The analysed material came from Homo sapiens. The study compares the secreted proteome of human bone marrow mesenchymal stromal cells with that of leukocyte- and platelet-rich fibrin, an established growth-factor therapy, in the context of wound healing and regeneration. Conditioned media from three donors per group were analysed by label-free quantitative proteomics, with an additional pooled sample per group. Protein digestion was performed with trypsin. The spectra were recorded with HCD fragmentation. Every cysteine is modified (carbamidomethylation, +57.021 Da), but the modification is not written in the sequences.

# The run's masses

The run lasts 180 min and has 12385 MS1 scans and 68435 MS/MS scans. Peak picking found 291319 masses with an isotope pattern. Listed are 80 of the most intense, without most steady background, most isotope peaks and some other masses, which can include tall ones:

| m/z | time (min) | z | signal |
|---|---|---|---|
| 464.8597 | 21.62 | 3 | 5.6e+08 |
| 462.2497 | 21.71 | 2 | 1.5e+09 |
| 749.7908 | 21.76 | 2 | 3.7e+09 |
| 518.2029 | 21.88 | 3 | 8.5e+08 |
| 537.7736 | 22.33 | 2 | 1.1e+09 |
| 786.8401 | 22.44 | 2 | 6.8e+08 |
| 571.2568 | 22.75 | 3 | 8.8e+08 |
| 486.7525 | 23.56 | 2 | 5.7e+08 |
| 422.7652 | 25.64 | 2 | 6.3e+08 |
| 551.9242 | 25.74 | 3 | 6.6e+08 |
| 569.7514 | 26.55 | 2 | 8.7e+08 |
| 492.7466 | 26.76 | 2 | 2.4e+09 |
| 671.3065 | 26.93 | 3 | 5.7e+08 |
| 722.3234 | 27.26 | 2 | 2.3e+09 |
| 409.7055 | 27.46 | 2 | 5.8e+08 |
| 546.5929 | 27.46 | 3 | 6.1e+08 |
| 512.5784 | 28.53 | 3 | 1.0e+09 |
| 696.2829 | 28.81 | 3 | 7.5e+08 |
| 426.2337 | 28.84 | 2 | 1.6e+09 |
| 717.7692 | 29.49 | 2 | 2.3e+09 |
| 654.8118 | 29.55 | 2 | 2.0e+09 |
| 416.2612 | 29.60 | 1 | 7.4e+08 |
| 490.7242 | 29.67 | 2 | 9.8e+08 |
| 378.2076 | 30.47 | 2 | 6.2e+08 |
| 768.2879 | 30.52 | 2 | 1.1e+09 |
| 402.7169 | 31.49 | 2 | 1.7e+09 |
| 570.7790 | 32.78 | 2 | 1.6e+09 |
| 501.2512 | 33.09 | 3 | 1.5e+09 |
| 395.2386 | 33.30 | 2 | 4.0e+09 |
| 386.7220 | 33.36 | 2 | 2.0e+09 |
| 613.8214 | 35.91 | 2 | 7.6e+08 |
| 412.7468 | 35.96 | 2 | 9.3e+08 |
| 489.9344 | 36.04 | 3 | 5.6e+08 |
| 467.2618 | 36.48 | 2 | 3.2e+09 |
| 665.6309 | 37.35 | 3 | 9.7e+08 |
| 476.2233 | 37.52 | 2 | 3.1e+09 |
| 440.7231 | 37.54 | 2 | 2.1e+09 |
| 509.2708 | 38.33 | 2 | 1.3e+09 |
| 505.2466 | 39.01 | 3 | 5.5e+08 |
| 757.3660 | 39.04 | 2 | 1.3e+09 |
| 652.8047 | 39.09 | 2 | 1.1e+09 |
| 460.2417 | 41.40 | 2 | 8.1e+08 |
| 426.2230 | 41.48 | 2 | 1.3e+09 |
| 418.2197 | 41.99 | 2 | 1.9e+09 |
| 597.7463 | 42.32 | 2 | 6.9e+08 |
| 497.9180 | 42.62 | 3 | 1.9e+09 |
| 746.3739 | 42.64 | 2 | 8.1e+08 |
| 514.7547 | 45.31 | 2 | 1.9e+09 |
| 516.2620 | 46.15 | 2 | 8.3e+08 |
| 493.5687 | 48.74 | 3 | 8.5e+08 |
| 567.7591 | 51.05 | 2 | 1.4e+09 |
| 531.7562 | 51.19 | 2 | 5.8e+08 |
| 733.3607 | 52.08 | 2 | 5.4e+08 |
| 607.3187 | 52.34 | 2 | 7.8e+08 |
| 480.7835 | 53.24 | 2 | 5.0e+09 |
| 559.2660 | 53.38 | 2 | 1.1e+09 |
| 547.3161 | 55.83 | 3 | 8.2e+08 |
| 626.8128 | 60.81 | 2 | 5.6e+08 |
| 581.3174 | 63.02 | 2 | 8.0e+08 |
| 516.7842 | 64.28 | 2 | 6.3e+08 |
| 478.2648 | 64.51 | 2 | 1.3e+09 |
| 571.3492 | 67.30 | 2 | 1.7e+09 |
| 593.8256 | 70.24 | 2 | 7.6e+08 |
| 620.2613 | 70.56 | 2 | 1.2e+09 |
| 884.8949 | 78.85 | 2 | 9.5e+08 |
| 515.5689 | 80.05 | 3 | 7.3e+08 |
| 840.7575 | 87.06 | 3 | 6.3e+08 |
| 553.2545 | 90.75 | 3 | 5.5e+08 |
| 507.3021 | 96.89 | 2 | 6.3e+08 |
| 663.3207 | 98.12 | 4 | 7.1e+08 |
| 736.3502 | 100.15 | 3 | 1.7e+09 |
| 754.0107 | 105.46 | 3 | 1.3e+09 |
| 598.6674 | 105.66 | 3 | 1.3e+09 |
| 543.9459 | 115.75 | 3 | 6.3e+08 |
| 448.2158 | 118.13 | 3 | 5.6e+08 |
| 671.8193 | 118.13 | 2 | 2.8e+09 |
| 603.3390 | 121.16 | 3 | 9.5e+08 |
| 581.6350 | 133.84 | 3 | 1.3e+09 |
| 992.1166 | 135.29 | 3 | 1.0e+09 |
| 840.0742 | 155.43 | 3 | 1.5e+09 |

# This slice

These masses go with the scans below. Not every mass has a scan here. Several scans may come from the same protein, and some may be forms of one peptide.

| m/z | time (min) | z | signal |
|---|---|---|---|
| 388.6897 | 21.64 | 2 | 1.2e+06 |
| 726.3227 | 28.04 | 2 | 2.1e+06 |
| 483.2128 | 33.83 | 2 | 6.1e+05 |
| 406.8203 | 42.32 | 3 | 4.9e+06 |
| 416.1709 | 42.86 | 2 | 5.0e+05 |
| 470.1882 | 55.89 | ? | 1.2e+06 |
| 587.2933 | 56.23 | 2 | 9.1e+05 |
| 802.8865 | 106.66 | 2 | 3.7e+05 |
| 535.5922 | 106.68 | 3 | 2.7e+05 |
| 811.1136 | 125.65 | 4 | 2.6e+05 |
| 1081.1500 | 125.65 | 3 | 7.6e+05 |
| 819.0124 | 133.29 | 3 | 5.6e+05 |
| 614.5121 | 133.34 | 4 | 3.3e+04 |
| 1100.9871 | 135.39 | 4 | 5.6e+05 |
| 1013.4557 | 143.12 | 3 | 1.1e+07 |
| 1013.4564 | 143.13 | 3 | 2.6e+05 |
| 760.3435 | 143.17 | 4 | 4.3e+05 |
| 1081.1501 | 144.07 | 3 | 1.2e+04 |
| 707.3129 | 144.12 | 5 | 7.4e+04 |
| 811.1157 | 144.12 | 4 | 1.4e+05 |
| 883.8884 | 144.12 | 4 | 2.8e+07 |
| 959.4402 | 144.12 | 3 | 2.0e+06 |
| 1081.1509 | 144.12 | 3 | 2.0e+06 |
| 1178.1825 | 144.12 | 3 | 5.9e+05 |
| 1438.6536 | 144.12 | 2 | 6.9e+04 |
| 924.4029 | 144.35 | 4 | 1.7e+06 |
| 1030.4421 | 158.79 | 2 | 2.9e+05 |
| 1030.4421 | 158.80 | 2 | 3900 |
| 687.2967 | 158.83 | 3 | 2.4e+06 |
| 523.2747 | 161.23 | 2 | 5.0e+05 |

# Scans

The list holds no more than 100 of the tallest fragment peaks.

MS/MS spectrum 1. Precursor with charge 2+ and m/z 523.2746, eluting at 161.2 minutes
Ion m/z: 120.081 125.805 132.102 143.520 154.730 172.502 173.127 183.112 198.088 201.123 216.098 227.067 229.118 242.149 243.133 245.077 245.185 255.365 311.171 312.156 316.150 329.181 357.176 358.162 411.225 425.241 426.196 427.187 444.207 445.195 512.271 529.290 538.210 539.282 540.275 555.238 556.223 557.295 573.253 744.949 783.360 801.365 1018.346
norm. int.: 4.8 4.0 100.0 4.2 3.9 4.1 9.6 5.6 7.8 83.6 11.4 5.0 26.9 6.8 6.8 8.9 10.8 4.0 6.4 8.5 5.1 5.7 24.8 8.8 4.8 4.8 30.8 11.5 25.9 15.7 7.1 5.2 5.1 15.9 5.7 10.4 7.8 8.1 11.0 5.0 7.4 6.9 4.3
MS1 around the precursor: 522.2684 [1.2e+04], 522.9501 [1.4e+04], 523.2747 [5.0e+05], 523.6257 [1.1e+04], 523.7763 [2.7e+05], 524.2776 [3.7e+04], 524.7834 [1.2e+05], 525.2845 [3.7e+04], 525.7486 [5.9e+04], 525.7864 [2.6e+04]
Fragment ions: 132.10 -> y1 | 245.19 -> y2 | 229.12 -> b2 | 357.18 -> b3 | 444.21 -> b4 | 557.30 -> b5 | 801.37 -> b7 | 426.20 -> b4-H2O | 427.19 -> b4-NH3 | 539.28 -> b5-H2O | 201.12 -> a2 | 329.18 -> a3 | 198.09 -> internal QS-H2O | 216.10 -> internal QS | 227.07 -> internal ED-H2O | 242.15 -> internal LQ | 243.13 -> internal LE | 245.08 -> internal ED | 358.16 -> internal LED | 445.20 -> internal SLED
First choice: DLQSLEDIL
Confidence: almost certain, 99%
Source protein: Fibrinogen gamma chain (FGG, P02679)

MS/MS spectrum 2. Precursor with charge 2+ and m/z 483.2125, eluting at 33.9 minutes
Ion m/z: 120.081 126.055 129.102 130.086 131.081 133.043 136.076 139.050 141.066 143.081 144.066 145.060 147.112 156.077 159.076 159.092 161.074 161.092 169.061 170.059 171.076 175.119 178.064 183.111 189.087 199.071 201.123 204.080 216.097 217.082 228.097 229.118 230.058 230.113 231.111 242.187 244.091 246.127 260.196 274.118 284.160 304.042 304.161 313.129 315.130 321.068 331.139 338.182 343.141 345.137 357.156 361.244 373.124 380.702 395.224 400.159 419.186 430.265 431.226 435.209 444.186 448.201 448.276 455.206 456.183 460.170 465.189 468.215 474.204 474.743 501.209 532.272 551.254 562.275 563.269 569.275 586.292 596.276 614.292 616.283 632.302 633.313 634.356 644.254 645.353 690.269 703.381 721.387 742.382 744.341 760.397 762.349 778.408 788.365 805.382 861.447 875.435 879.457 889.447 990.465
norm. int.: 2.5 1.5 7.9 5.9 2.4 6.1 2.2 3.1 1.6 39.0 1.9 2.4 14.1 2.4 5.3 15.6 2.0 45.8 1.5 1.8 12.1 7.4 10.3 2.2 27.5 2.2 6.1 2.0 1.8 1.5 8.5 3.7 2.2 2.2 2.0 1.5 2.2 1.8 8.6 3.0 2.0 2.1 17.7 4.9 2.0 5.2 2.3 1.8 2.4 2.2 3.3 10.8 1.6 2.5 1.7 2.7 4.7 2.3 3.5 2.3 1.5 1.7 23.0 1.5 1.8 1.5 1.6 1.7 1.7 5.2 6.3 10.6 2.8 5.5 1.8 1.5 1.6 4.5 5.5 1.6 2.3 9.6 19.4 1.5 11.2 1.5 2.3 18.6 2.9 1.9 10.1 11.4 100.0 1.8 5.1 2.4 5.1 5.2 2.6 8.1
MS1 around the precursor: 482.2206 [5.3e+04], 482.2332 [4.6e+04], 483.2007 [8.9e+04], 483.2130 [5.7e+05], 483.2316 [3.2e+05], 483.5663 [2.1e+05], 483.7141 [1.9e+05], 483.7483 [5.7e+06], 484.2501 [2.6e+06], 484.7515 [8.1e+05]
Fragment ions: 175.12 -> y1 | 304.16 -> y2 | 419.19 -> y3 | 532.27 -> y4 | 645.35 -> y5 | 805.38 -> y6 | 321.07 -> b2 | 788.37 -> y6-NH3 | 644.25 -> b5-H2O | 133.04 -> a1 | 474.20 -> prec-H2O++
First choice: CCILDER
Confidence: highly likely, 90%
Source protein: Fibrinogen gamma chain (FGG, P02679)

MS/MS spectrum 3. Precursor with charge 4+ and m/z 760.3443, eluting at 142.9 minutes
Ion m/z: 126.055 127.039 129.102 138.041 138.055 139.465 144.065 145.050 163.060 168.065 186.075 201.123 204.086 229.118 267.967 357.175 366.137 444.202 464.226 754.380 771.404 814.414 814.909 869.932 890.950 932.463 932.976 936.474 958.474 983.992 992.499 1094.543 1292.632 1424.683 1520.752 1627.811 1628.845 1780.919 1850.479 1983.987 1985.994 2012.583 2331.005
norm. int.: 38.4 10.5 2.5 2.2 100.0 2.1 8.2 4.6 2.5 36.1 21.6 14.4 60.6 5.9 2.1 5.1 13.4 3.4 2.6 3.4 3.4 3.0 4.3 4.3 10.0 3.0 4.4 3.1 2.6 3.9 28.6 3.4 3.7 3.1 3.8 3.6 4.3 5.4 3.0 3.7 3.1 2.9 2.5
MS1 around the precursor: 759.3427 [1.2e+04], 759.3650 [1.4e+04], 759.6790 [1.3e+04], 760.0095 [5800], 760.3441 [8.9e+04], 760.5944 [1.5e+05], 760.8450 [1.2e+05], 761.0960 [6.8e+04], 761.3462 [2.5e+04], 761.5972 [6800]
Fragment ions: 754.38 -> y6 | 229.12 -> b2 | 357.18 -> b3 | 444.20 -> b4 | 1292.63 -> b11 | 1520.75 -> b13 | 129.10 -> y1-H2O | 201.12 -> a2 | 138.06 -> oxonium HexNAc fragment | 144.07 -> oxonium HexNAc fragment | 168.07 -> oxonium HexNAc-2H2O | 186.08 -> oxonium HexNAc-H2O | 204.09 -> oxonium HexNAc | 366.14 -> oxonium HexHexNAc | 890.95 -> Y0++ | 992.50 -> Y1++ | 1780.92 -> Y0 | 1983.99 -> Y1
First choice: DLQSLEDILHQVEN(HexNAc3Hex4)K
Confidence: highly likely, 90%
Source protein: Fibrinogen gamma chain (FGG, P02679)

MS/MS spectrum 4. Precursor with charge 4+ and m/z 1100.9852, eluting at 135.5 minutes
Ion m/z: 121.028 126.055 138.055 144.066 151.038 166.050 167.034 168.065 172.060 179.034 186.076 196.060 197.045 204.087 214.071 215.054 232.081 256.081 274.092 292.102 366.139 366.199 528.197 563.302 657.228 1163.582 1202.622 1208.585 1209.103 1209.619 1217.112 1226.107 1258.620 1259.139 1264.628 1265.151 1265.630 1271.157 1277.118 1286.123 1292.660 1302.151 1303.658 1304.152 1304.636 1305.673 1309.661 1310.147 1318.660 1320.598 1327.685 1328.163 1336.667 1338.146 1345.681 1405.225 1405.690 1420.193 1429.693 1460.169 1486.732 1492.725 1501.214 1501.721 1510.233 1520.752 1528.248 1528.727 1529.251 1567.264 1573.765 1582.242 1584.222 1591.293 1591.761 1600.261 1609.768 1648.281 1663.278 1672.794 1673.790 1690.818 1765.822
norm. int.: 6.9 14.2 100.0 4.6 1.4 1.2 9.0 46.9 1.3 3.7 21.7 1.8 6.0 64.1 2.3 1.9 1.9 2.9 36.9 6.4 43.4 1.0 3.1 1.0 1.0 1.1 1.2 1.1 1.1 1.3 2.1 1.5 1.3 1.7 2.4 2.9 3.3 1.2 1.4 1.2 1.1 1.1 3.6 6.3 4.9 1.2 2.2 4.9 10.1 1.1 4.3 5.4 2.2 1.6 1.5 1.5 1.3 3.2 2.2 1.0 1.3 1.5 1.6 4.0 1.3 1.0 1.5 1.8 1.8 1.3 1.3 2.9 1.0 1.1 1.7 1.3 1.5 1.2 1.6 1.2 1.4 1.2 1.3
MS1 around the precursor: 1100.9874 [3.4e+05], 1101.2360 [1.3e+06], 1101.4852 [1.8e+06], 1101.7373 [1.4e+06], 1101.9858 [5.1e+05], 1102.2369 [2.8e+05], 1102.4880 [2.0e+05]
Fragment ions: no ion series assigned
First choice: unassigned

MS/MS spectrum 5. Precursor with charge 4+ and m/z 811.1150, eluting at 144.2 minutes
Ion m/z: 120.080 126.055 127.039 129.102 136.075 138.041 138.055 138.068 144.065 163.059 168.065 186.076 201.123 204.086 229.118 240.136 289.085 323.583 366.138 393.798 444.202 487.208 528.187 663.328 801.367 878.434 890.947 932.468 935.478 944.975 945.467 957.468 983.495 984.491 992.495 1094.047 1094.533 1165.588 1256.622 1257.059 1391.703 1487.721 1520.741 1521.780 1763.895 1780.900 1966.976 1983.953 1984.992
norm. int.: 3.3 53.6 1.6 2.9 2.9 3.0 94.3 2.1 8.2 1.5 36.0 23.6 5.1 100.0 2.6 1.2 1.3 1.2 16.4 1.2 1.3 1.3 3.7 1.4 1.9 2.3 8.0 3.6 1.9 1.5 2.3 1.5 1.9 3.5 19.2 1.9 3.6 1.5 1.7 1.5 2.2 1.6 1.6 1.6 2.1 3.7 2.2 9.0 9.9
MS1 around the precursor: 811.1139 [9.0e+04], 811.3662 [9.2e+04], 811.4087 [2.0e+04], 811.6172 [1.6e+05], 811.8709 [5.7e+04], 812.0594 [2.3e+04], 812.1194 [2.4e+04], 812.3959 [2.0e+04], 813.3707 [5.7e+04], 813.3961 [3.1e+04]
Fragment ions: 229.12 -> b2 | 444.20 -> b4 | 801.37 -> b7 | 1391.70 -> b12 | 1520.74 -> b13 | 129.10 -> y1-H2O | 201.12 -> a2 | 138.06 -> oxonium HexNAc fragment | 144.07 -> oxonium HexNAc fragment | 168.07 -> oxonium HexNAc-2H2O | 186.08 -> oxonium HexNAc-H2O | 204.09 -> oxonium HexNAc | 366.14 -> oxonium HexHexNAc | 528.19 -> oxonium Hex2HexNAc | 890.95 -> Y0++ | 992.50 -> Y1++ | 1094.05 -> Y2++ | 1780.90 -> Y0 | 1983.95 -> Y1
First choice: DLQSLEDILHQVEN(HexNAc4Hex4)K
Confidence: highly likely, 90%
Source protein: Fibrinogen gamma chain (FGG, P02679)

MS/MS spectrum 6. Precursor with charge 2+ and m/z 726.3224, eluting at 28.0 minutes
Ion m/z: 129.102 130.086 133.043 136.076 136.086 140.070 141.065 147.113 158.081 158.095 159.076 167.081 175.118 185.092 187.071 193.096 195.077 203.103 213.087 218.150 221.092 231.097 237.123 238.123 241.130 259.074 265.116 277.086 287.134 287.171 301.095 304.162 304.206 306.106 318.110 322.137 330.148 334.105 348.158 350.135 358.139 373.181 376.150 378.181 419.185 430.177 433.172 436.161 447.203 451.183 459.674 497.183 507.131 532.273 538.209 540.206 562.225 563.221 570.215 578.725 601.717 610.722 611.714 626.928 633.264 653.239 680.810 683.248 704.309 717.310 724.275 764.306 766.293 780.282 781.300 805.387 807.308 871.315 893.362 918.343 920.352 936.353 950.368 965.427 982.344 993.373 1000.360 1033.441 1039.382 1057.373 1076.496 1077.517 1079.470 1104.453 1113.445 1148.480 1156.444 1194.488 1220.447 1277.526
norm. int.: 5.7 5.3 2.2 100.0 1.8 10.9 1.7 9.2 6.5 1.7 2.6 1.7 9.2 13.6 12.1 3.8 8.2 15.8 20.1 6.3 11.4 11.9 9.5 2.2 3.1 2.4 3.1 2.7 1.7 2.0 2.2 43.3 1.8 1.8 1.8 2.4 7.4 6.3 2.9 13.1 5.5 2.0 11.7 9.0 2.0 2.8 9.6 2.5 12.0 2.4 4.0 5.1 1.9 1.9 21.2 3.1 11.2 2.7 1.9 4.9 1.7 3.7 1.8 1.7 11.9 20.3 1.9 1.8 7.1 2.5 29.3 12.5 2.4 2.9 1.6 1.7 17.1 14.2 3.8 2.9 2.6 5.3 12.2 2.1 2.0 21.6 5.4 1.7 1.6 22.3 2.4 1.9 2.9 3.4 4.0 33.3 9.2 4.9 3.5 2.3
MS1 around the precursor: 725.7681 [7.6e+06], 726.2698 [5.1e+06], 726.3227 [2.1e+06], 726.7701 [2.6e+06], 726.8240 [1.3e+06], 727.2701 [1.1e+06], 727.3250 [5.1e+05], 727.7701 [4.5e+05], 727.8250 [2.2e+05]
Against scan 2, this peptide measures about 486.22 Da heavier. Recurring here: that scan's y1, y2, y3, y4 and y6.
Fragment ions: 175.12 -> y1 | 304.16 -> y2 | 419.19 -> y3 | 532.27 -> y4 | 805.39 -> y6 | 965.43 -> y7 | 1079.47 -> y8 | 1194.49 -> y9 | 373.18 -> b3 | 1033.44 -> b8 | 1148.48 -> b9 | 1277.53 -> b10 | 158.10 -> y1-NH3 | 287.13 -> y2-NH3 | 241.13 -> b2-NH3 | 717.31 -> prec-H2O++ | 133.04 -> C(cam) immonium
First choice: TRDNCCILDER
Confidence: highly likely, 90%
Source protein: Fibrinogen gamma chain (FGG, P02679)

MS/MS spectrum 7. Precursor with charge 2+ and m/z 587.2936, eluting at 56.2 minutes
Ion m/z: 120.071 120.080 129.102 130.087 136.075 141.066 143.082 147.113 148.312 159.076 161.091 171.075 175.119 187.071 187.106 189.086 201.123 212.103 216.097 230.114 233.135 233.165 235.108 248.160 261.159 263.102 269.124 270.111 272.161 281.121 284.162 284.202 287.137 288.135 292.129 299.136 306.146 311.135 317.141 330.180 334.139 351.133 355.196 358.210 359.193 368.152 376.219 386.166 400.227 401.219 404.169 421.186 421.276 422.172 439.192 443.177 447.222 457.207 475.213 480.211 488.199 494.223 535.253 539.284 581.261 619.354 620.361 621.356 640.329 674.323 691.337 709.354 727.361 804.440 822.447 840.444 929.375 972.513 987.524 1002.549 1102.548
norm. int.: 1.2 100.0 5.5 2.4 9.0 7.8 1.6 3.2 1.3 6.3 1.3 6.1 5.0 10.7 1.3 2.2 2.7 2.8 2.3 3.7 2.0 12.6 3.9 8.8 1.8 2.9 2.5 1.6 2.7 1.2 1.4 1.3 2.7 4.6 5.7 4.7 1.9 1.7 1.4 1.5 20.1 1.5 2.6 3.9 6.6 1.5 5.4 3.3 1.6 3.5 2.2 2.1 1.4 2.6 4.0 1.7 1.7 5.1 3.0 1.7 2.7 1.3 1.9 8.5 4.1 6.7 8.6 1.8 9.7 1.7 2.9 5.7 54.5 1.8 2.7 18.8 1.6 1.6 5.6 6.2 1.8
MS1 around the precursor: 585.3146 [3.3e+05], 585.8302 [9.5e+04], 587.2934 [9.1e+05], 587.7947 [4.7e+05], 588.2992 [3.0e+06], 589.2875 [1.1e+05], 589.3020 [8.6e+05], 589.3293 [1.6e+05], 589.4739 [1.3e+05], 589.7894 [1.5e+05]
Fragment ions: 147.11 -> y1 | 248.16 -> y2 | 376.22 -> y3 | 539.28 -> y4 | 640.33 -> y5 | 727.36 -> y6 | 840.44 -> y7 | 987.52 -> y8 | 1102.55 -> y9 | 187.07 -> b2 | 334.14 -> b3 | 447.22 -> b4 | 129.10 -> y1-H2O | 130.09 -> y1-NH3 | 358.21 -> y3-H2O | 359.19 -> y3-NH3 | 709.35 -> y6-H2O | 159.08 -> a2 | 306.15 -> a3 | 161.09 -> internal ST-CO | 171.08 -> internal ST-H2O | 189.09 -> internal ST | 201.12 -> internal LS | 212.10 -> internal QT-H2O | 230.11 -> internal QT | 233.17 -> internal FL-CO | 235.11 -> internal DF-CO | 261.16 -> internal FL | 263.10 -> internal DF | 292.13 -> internal YQ | 480.21 -> internal STYQ | 494.22 -> internal TYQT | 120.08 -> F immonium | 136.08 -> Y immonium
First choice: ADFLSTYQTK
Confidence: almost certain, 99%
Source protein: Fibrinogen gamma chain (FGG, P02679)

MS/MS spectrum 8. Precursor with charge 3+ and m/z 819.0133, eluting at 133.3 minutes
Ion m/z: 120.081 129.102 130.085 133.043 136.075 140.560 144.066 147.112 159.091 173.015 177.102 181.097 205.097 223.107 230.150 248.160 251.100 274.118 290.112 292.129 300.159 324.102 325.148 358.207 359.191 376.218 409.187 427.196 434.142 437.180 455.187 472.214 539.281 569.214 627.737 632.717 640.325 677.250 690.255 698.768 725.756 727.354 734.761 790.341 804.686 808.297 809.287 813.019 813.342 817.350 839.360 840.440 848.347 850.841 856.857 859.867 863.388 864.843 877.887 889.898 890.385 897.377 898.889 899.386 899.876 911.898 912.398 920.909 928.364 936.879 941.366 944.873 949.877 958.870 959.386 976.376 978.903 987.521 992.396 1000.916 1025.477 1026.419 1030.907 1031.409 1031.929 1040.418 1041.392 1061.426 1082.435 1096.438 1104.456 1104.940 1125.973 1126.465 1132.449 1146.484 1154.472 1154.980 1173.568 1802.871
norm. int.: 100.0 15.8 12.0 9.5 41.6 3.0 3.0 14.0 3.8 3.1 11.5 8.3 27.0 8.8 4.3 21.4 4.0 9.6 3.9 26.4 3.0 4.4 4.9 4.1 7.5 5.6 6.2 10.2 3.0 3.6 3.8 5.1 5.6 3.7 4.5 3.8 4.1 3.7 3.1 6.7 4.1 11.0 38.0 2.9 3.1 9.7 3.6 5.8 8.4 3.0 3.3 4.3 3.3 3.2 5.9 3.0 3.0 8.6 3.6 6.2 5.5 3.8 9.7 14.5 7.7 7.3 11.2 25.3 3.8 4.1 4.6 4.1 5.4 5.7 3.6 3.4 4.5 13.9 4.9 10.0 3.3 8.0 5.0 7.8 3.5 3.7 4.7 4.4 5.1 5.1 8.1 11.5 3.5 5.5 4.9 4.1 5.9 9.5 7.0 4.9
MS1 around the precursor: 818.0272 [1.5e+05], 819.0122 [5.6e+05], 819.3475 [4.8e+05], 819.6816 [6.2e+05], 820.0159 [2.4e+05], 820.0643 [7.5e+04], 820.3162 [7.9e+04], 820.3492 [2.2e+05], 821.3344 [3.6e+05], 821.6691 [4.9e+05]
Against scan 7, the neutral mass is about 1281.45 Da heavier. Shared peaks include that scan's y1, y2, y3, y4, y5, y6, y7 and y8.
Fragment ions: 147.11 -> y1 | 248.16 -> y2 | 376.22 -> y3 | 539.28 -> y4 | 640.33 -> y5 | 727.35 -> y6 | 840.44 -> y7 | 987.52 -> y8 | 920.91 -> y16++ | 1000.92 -> y17++ | 1082.44 -> y18++ | 1125.97 -> y19++ | 1154.47 -> y20++ | 205.10 -> b2 | 292.13 -> b3 | 455.19 -> b4 | 129.10 -> y1-H2O | 130.09 -> y1-NH3 | 230.15 -> y2-H2O | 358.21 -> y3-H2O | 359.19 -> y3-NH3 | 863.39 -> y15-H2O++ | 911.90 -> y16-H2O++ | 912.40 -> y16-NH3++ | 992.40 -> y17-NH3++ | 274.12 -> b3-H2O | 437.18 -> b4-H2O | 177.10 -> a2 | 427.20 -> a4 | 813.02 -> prec-H2O+++ | 813.34 -> prec-NH3+++ | 223.11 -> internal SY-CO | 251.10 -> internal SY | 324.10 -> internal YC | 120.08 -> F immonium | 133.04 -> C(cam) immonium | 136.08 -> Y immonium | 1126.47 -> y19++ iso1 | 1154.98 -> y20++ iso1
First choice: FGSYCPTTCGIADFLSTYQTK with a calcium ion in place of two protons (+37.947 Da) (unlocalised)
Confidence: highly likely, 90%
Source protein: Fibrinogen gamma chain (FGG, P02679)

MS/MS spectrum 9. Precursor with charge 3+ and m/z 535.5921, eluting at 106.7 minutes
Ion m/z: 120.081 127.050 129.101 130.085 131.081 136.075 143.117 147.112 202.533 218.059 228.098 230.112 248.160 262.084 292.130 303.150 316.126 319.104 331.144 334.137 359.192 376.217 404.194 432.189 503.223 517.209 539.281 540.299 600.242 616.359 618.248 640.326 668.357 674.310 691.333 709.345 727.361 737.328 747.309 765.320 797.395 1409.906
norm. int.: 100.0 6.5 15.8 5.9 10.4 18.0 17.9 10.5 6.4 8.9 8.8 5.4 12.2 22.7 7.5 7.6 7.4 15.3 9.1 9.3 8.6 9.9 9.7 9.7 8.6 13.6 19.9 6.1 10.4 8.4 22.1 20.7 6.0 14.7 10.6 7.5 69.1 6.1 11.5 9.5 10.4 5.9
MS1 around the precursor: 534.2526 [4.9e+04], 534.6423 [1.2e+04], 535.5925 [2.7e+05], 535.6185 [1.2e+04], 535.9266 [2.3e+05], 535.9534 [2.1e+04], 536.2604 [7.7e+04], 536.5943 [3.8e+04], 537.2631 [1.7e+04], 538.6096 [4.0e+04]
Relative to scan 7, the neutral mass is about 431.18 Da heavier. Shared peaks include that scan's y1, y2, y3, y4, y5 and y6. Shifted by that mass: that scan's b2 to 618.25 (b6 here), b3 to 765.32 (b7 here).
Fragment ions: 147.11 -> y1 | 248.16 -> y2 | 376.22 -> y3 | 539.28 -> y4 | 640.33 -> y5 | 727.36 -> y6 | 262.08 -> b2 | 319.10 -> b3 | 432.19 -> b4 | 503.22 -> b5 | 618.25 -> b6 | 765.32 -> b7 | 129.10 -> y1-H2O | 130.09 -> y1-NH3 | 359.19 -> y3-NH3 | 709.35 -> y6-H2O | 600.24 -> b6-H2O | 747.31 -> b7-H2O | 404.19 -> a4 | 737.33 -> a7 | 218.06 -> internal CG | 230.11 -> internal QT | 292.13 -> internal YQ | 331.14 -> internal CGI | 334.14 -> internal ADF | 120.08 -> F immonium | 136.08 -> Y immonium
First choice: TCGIADFLSTYQTK
Confidence: almost certain, 99%
Source protein: Fibrinogen gamma chain (FGG, P02679)

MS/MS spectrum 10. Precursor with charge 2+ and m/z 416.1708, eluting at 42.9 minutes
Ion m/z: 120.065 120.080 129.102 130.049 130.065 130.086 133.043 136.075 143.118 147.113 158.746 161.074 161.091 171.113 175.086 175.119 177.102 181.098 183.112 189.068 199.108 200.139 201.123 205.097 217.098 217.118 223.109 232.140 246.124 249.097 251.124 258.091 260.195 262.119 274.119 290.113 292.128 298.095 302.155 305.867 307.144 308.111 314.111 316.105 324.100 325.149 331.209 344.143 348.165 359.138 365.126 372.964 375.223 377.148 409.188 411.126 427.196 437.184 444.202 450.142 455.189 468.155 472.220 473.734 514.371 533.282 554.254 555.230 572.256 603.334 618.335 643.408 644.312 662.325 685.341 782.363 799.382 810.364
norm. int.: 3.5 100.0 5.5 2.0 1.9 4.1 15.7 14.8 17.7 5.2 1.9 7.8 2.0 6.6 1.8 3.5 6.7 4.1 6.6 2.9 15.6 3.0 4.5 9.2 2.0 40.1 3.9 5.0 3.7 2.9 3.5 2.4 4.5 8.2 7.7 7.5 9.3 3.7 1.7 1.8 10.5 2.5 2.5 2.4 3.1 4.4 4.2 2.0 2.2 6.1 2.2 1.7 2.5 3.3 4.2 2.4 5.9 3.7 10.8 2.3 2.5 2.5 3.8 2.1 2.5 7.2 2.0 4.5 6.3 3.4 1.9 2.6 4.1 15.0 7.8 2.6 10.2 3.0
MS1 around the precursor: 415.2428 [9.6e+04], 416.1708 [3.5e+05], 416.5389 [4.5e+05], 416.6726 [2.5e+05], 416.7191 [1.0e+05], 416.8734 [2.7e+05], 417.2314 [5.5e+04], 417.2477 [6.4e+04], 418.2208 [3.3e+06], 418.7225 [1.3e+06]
Against scan 8, this peptide measures about 1623.69 Da lighter. The peaks in common include that scan's b2, b3 and b4.
Fragment ions: 120.07 -> y1 | 217.12 -> y2 | 377.15 -> y3 | 205.10 -> b2 | 292.13 -> b3 | 455.19 -> b4 | 199.11 -> y2-H2O | 359.14 -> y3-H2O | 274.12 -> b3-H2O | 437.18 -> b4-H2O | 177.10 -> a2 | 427.20 -> a4 | 258.09 -> internal CP | 324.10 -> internal YC | 468.16 -> internal GSYC | 120.08 -> F immonium | 133.04 -> C(cam) immonium | 136.08 -> Y immonium
First choice: FGSYCPT
Confidence: highly likely, 90%
Source protein: Fibrinogen gamma chain (FGG, P02679)

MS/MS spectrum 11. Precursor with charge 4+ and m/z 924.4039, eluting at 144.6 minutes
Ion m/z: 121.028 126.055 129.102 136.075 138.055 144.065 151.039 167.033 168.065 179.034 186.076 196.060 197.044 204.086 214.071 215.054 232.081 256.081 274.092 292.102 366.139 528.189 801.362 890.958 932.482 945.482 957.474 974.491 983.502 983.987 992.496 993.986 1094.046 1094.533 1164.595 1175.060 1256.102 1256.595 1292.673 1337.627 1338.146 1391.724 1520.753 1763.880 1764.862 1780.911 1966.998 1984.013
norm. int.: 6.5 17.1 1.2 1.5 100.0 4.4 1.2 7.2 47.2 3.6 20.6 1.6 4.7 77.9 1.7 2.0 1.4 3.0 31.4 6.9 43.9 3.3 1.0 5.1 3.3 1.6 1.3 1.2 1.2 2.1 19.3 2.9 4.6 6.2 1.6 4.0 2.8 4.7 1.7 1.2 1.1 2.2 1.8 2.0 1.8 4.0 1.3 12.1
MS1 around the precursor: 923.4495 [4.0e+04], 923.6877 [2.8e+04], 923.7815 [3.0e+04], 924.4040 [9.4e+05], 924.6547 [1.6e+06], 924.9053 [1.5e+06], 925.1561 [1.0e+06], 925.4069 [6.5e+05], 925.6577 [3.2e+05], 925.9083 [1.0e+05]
Fragment ions: 801.36 -> b7 | 1164.60 -> b10 | 1292.67 -> b11 | 1391.72 -> b12 | 1520.75 -> b13 | 129.10 -> y1-H2O | 138.06 -> oxonium HexNAc fragment | 144.07 -> oxonium HexNAc fragment | 168.07 -> oxonium HexNAc-2H2O | 186.08 -> oxonium HexNAc-H2O | 204.09 -> oxonium HexNAc | 274.09 -> oxonium NeuAc-H2O | 292.10 -> oxonium NeuAc | 366.14 -> oxonium HexHexNAc | 528.19 -> oxonium Hex2HexNAc | 890.96 -> Y0++ | 992.50 -> Y1++ | 1094.05 -> Y2++ | 1175.06 -> Y3++ | 1256.10 -> Y4++ | 1780.91 -> Y0 | 1984.01 -> Y1 | 1256.60 -> Y4++ iso1
First choice: DLQSLEDILHQVEN(HexNAc4Hex5NeuAc1)K
Confidence: highly likely, 90%
Source protein: Fibrinogen gamma chain (FGG, P02679)

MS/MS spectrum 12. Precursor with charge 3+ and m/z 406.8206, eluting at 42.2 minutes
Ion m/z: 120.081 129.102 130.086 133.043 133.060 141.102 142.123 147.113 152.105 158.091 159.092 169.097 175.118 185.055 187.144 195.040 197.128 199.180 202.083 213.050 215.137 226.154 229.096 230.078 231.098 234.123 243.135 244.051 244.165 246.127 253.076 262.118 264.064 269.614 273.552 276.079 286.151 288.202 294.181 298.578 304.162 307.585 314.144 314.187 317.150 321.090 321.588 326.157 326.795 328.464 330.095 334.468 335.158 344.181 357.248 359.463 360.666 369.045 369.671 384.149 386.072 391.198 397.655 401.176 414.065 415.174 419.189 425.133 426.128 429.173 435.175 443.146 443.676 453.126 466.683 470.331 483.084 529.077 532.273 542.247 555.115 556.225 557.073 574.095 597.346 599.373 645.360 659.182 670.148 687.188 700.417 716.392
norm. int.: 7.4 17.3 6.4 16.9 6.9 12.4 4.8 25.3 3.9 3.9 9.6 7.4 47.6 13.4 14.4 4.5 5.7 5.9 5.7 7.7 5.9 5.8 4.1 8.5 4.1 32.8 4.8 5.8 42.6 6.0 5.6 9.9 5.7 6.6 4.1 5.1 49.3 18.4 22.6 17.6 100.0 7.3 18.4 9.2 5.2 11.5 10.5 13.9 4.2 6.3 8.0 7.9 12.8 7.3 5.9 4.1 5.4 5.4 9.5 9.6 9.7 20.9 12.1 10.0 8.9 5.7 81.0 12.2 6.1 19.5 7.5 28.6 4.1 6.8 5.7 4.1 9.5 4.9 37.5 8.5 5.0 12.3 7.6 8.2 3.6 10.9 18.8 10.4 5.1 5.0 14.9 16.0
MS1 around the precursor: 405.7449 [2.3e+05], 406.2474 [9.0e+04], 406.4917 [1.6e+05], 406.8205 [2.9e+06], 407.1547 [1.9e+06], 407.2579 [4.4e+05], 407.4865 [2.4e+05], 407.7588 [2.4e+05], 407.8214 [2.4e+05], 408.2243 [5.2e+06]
Against scan 6, the neutral mass is about 233.19 Da lighter. The peaks in common include that scan's y1, y2, y3 and y4.
Fragment ions: 175.12 -> y1 | 304.16 -> y2 | 419.19 -> y3 | 532.27 -> y4 | 645.36 -> y5 | 414.07 -> b3 | 574.10 -> b4 | 687.19 -> b5 | 158.09 -> y1-NH3 | 286.15 -> y2-H2O | 401.18 -> y3-H2O | 557.07 -> b4-NH3 | 670.15 -> b5-NH3 | 386.07 -> a3 | 659.18 -> a5 | 133.04 -> C(cam) immonium
First choice: DNCCILDER and an aluminium ion in place of three protons (+23.958 Da), position not fixed by the fragments
Confidence: highly likely, 90%
Source protein: Fibrinogen gamma chain (FGG, P02679)

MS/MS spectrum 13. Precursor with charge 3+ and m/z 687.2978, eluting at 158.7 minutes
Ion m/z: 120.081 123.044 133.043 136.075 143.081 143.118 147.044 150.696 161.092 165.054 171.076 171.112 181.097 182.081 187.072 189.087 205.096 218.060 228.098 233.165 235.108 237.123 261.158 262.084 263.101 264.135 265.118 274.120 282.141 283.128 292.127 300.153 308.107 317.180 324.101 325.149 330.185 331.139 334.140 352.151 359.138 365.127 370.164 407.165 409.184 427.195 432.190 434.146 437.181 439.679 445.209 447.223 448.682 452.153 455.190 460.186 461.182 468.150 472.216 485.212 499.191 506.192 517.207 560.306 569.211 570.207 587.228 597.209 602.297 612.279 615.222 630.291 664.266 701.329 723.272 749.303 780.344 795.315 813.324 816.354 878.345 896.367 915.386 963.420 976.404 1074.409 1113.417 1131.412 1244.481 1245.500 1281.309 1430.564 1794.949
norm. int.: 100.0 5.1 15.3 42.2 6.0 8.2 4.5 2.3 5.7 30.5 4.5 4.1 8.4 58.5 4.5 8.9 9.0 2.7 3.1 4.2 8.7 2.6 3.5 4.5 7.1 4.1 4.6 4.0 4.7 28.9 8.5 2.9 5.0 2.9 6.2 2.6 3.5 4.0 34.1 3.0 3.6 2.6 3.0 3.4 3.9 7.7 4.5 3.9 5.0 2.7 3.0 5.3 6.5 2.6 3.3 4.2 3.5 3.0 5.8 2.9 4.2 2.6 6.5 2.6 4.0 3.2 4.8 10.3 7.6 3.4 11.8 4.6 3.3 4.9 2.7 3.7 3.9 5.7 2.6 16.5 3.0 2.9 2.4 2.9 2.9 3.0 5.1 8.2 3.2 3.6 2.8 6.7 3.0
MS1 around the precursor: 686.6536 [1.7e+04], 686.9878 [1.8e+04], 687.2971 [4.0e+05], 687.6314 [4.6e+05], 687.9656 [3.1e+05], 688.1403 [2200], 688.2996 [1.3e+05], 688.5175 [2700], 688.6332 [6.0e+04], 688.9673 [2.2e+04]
Relative to scan 10, this peptide measures about 1228.54 Da heavier. The peaks in common include that scan's b2, b3 and b4.
Fragment ions: 182.08 -> y1 | 283.13 -> y2 | 370.16 -> y3 | 205.10 -> b2 | 292.13 -> b3 | 455.19 -> b4 | 615.22 -> b5 | 813.32 -> b7 | 1074.41 -> b9 | 1131.41 -> b10 | 1430.56 -> b13 | 265.12 -> y2-H2O | 352.15 -> y3-H2O | 274.12 -> b3-H2O | 437.18 -> b4-H2O | 597.21 -> b5-H2O | 795.32 -> b7-H2O | 896.37 -> b8-H2O | 1113.42 -> b10-H2O | 264.14 -> a3 | 427.20 -> a4 | 587.23 -> a5 | 143.12 -> internal GI-CO | 161.09 -> internal ST-CO | 171.08 -> internal ST-H2O | 171.11 -> internal GI | 187.07 -> internal AD | 189.09 -> internal ST | 218.06 -> internal CG | 233.17 -> internal FL-CO | 235.11 -> internal DF-CO | 261.16 -> internal FL | 262.08 -> internal TC | 263.10 -> internal DF | 300.15 -> internal PTT | 324.10 -> internal YC | 334.14 -> internal ADF | 359.14 -> internal CPT | 432.19 -> internal TCGI | 447.22 -> internal IADF | 460.19 -> internal CPTT | 468.15 -> internal GSYC | 517.21 -> internal PTTCG | 630.29 -> internal PTTCGI | 120.08 -> F immonium | 133.04 -> C(cam) immonium | 136.08 -> Y immonium
First choice: FGSYCPTTCGIADFLSTY
Confidence: almost certain, 99%
Source protein: Fibrinogen gamma chain (FGG, P02679)

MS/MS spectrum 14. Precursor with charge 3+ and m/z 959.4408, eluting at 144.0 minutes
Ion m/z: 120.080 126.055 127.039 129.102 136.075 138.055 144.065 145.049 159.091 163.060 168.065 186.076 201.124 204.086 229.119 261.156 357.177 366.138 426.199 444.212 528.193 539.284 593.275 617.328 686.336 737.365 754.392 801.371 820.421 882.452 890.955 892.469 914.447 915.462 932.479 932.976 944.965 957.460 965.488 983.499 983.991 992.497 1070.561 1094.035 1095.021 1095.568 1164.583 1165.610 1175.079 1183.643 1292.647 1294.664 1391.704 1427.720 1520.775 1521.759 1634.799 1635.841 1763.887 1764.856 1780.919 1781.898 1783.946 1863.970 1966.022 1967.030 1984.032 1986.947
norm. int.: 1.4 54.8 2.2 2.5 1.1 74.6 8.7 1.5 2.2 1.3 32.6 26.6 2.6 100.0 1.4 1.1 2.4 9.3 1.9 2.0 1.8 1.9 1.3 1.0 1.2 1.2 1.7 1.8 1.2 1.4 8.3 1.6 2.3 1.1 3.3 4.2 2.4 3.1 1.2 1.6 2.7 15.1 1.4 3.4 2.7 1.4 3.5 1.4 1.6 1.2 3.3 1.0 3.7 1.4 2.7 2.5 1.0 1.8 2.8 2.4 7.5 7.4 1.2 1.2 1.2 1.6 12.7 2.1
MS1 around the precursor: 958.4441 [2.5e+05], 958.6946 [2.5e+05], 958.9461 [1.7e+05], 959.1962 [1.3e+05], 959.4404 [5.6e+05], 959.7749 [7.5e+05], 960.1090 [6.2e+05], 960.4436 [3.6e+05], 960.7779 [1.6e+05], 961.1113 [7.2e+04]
Fragment ions: 261.16 -> y2 | 617.33 -> y5 | 754.39 -> y6 | 1095.57 -> y9 | 229.12 -> b2 | 357.18 -> b3 | 444.21 -> b4 | 686.34 -> b6 | 801.37 -> b7 | 914.45 -> b8 | 1164.58 -> b10 | 1292.65 -> b11 | 1391.70 -> b12 | 1520.78 -> b13 | 1634.80 -> b14 | 129.10 -> y1-H2O | 737.37 -> y6-NH3 | 426.20 -> b4-H2O | 539.28 -> b5-H2O | 201.12 -> a2 | 138.06 -> oxonium HexNAc fragment | 144.07 -> oxonium HexNAc fragment | 168.07 -> oxonium HexNAc-2H2O | 186.08 -> oxonium HexNAc-H2O | 204.09 -> oxonium HexNAc | 366.14 -> oxonium HexHexNAc | 528.19 -> oxonium Hex2HexNAc | 890.96 -> Y0++ | 992.50 -> Y1++ | 1094.04 -> Y2++ | 1175.08 -> Y3++ | 1780.92 -> Y0
First choice: DLQSLEDILHQVEN(HexNAc3Hex3)K
Confidence: highly likely, 90%
Source protein: Fibrinogen gamma chain (FGG, P02679)

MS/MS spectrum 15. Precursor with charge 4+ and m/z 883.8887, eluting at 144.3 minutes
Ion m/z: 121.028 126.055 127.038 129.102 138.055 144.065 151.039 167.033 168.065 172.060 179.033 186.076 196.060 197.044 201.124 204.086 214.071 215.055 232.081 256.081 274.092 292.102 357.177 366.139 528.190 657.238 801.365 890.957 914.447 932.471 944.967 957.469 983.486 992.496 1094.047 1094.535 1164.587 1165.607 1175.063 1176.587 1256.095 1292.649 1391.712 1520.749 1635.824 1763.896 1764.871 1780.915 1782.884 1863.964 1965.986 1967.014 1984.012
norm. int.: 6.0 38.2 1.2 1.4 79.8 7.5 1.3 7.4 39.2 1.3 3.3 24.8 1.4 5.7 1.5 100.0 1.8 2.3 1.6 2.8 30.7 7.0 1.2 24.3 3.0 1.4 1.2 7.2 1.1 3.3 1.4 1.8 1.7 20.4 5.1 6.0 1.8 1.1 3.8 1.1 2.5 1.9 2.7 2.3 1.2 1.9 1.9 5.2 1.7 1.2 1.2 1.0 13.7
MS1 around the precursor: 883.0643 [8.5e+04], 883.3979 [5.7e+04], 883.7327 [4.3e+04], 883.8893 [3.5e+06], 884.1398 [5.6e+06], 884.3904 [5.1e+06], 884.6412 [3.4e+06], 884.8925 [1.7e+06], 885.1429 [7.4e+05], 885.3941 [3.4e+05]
Fragment ions: 357.18 -> b3 | 801.37 -> b7 | 914.45 -> b8 | 1164.59 -> b10 | 1292.65 -> b11 | 1391.71 -> b12 | 1520.75 -> b13 | 129.10 -> y1-H2O | 201.12 -> a2 | 138.06 -> oxonium HexNAc fragment | 144.07 -> oxonium HexNAc fragment | 168.07 -> oxonium HexNAc-2H2O | 186.08 -> oxonium HexNAc-H2O | 204.09 -> oxonium HexNAc | 274.09 -> oxonium NeuAc-H2O | 292.10 -> oxonium NeuAc | 366.14 -> oxonium HexHexNAc | 528.19 -> oxonium Hex2HexNAc | 657.24 -> oxonium HexHexNAcNeuAc | 890.96 -> Y0++ | 992.50 -> Y1++ | 1094.05 -> Y2++ | 1175.06 -> Y3++ | 1256.10 -> Y4++ | 1780.92 -> Y0 | 1984.01 -> Y1
First choice: DLQSLEDILHQVEN(HexNAc4Hex4NeuAc1)K
Confidence: highly likely, 90%
Source protein: Fibrinogen gamma chain (FGG, P02679)

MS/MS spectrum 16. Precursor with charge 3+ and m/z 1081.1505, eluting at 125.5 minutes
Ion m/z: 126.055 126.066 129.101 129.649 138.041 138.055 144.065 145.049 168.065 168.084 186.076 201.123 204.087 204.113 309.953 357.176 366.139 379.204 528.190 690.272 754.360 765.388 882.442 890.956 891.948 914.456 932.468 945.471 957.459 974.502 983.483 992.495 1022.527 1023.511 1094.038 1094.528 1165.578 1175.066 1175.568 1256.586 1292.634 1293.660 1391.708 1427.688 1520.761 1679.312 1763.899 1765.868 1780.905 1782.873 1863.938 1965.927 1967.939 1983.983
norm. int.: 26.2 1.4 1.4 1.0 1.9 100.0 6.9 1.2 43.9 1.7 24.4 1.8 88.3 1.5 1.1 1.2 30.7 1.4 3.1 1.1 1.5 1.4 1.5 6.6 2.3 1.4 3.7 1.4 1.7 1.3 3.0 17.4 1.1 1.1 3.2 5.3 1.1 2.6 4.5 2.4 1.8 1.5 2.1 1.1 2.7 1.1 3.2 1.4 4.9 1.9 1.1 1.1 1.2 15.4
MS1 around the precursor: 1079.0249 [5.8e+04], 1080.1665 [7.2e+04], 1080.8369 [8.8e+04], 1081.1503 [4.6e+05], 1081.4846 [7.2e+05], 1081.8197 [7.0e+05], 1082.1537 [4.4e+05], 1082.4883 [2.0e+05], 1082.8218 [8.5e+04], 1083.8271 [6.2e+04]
Fragment ions: 357.18 -> b3 | 914.46 -> b8 | 1292.63 -> b11 | 1391.71 -> b12 | 1520.76 -> b13 | 129.10 -> y1-H2O | 201.12 -> a2 | 138.06 -> oxonium HexNAc fragment | 144.07 -> oxonium HexNAc fragment | 168.07 -> oxonium HexNAc-2H2O | 186.08 -> oxonium HexNAc-H2O | 204.09 -> oxonium HexNAc | 366.14 -> oxonium HexHexNAc | 528.19 -> oxonium Hex2HexNAc | 890.96 -> Y0++ | 992.50 -> Y1++ | 1094.04 -> Y2++ | 1175.07 -> Y3++ | 1780.91 -> Y0 | 1983.98 -> Y1 | 1175.57 -> Y3++ iso1
First choice: DLQSLEDILHQVEN(HexNAc4Hex4)K
Confidence: highly likely, 90%
Source protein: Fibrinogen gamma chain (FGG, P02679)

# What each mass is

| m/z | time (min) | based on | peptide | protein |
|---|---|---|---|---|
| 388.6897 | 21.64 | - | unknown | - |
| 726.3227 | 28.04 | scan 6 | TRDNCCILDER | FGG |
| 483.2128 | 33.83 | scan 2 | CCILDER | FGG |
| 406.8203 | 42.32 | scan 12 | DNCCILDER and an aluminium ion in place of three protons (+23.958 Da), position not fixed by the fragments | FGG |
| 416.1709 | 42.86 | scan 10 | FGSYCPT | FGG |
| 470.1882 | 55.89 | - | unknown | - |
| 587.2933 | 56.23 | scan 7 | ADFLSTYQTK | FGG |
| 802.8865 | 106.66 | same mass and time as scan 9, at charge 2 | TCGIADFLSTYQTK | FGG |
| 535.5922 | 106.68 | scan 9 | TCGIADFLSTYQTK | FGG |
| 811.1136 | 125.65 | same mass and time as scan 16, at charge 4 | DLQSLEDILHQVEN(HexNAc4Hex4)K | FGG |
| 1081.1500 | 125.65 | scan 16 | DLQSLEDILHQVEN(HexNAc4Hex4)K | FGG |
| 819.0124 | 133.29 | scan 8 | FGSYCPTTCGIADFLSTYQTK with a calcium ion in place of two protons (+37.947 Da) (unlocalised) | FGG |
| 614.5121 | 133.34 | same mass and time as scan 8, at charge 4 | FGSYCPTTCGIADFLSTYQTK with a calcium ion in place of two protons (+37.947 Da); the site is not settled | FGG |
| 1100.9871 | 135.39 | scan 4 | unknown | - |
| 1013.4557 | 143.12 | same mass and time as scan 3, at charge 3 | DLQSLEDILHQVEN(HexNAc3Hex4)K | FGG |
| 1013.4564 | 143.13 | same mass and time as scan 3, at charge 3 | DLQSLEDILHQVEN(HexNAc3Hex4)K | FGG |
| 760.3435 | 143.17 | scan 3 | DLQSLEDILHQVEN(HexNAc3Hex4)K | FGG |
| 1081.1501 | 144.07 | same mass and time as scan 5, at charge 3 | DLQSLEDILHQVEN(HexNAc4Hex4)K | FGG |
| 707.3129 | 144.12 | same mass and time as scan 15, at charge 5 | DLQSLEDILHQVEN(HexNAc4Hex4NeuAc1)K | FGG |
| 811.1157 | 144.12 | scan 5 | DLQSLEDILHQVEN(HexNAc4Hex4)K | FGG |
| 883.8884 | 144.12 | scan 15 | DLQSLEDILHQVEN(HexNAc4Hex4NeuAc1)K | FGG |
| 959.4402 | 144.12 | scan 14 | DLQSLEDILHQVEN(HexNAc3Hex3)K | FGG |
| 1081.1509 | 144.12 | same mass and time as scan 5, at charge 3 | DLQSLEDILHQVEN(HexNAc4Hex4)K | FGG |
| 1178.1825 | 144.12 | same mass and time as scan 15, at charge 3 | DLQSLEDILHQVEN(HexNAc4Hex4NeuAc1)K | FGG |
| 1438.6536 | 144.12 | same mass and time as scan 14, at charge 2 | DLQSLEDILHQVEN(HexNAc3Hex3)K | FGG |
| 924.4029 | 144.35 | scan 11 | DLQSLEDILHQVEN(HexNAc4Hex5NeuAc1)K | FGG |
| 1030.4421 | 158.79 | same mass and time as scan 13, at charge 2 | FGSYCPTTCGIADFLSTY | FGG |
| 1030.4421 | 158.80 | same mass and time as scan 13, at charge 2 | FGSYCPTTCGIADFLSTY | FGG |
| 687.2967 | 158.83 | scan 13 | FGSYCPTTCGIADFLSTY | FGG |
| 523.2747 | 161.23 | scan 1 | DLQSLEDIL | FGG |

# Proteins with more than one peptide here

- Scans 1, 2, 3, 5, 6, 7, 8, 9, 10, 11, 12, 13, 14, 15 and 16: 10 peptides of Fibrinogen gamma chain (FGG, P02679). These scans cover residues 30-61 and 65-79 of its 453 residues.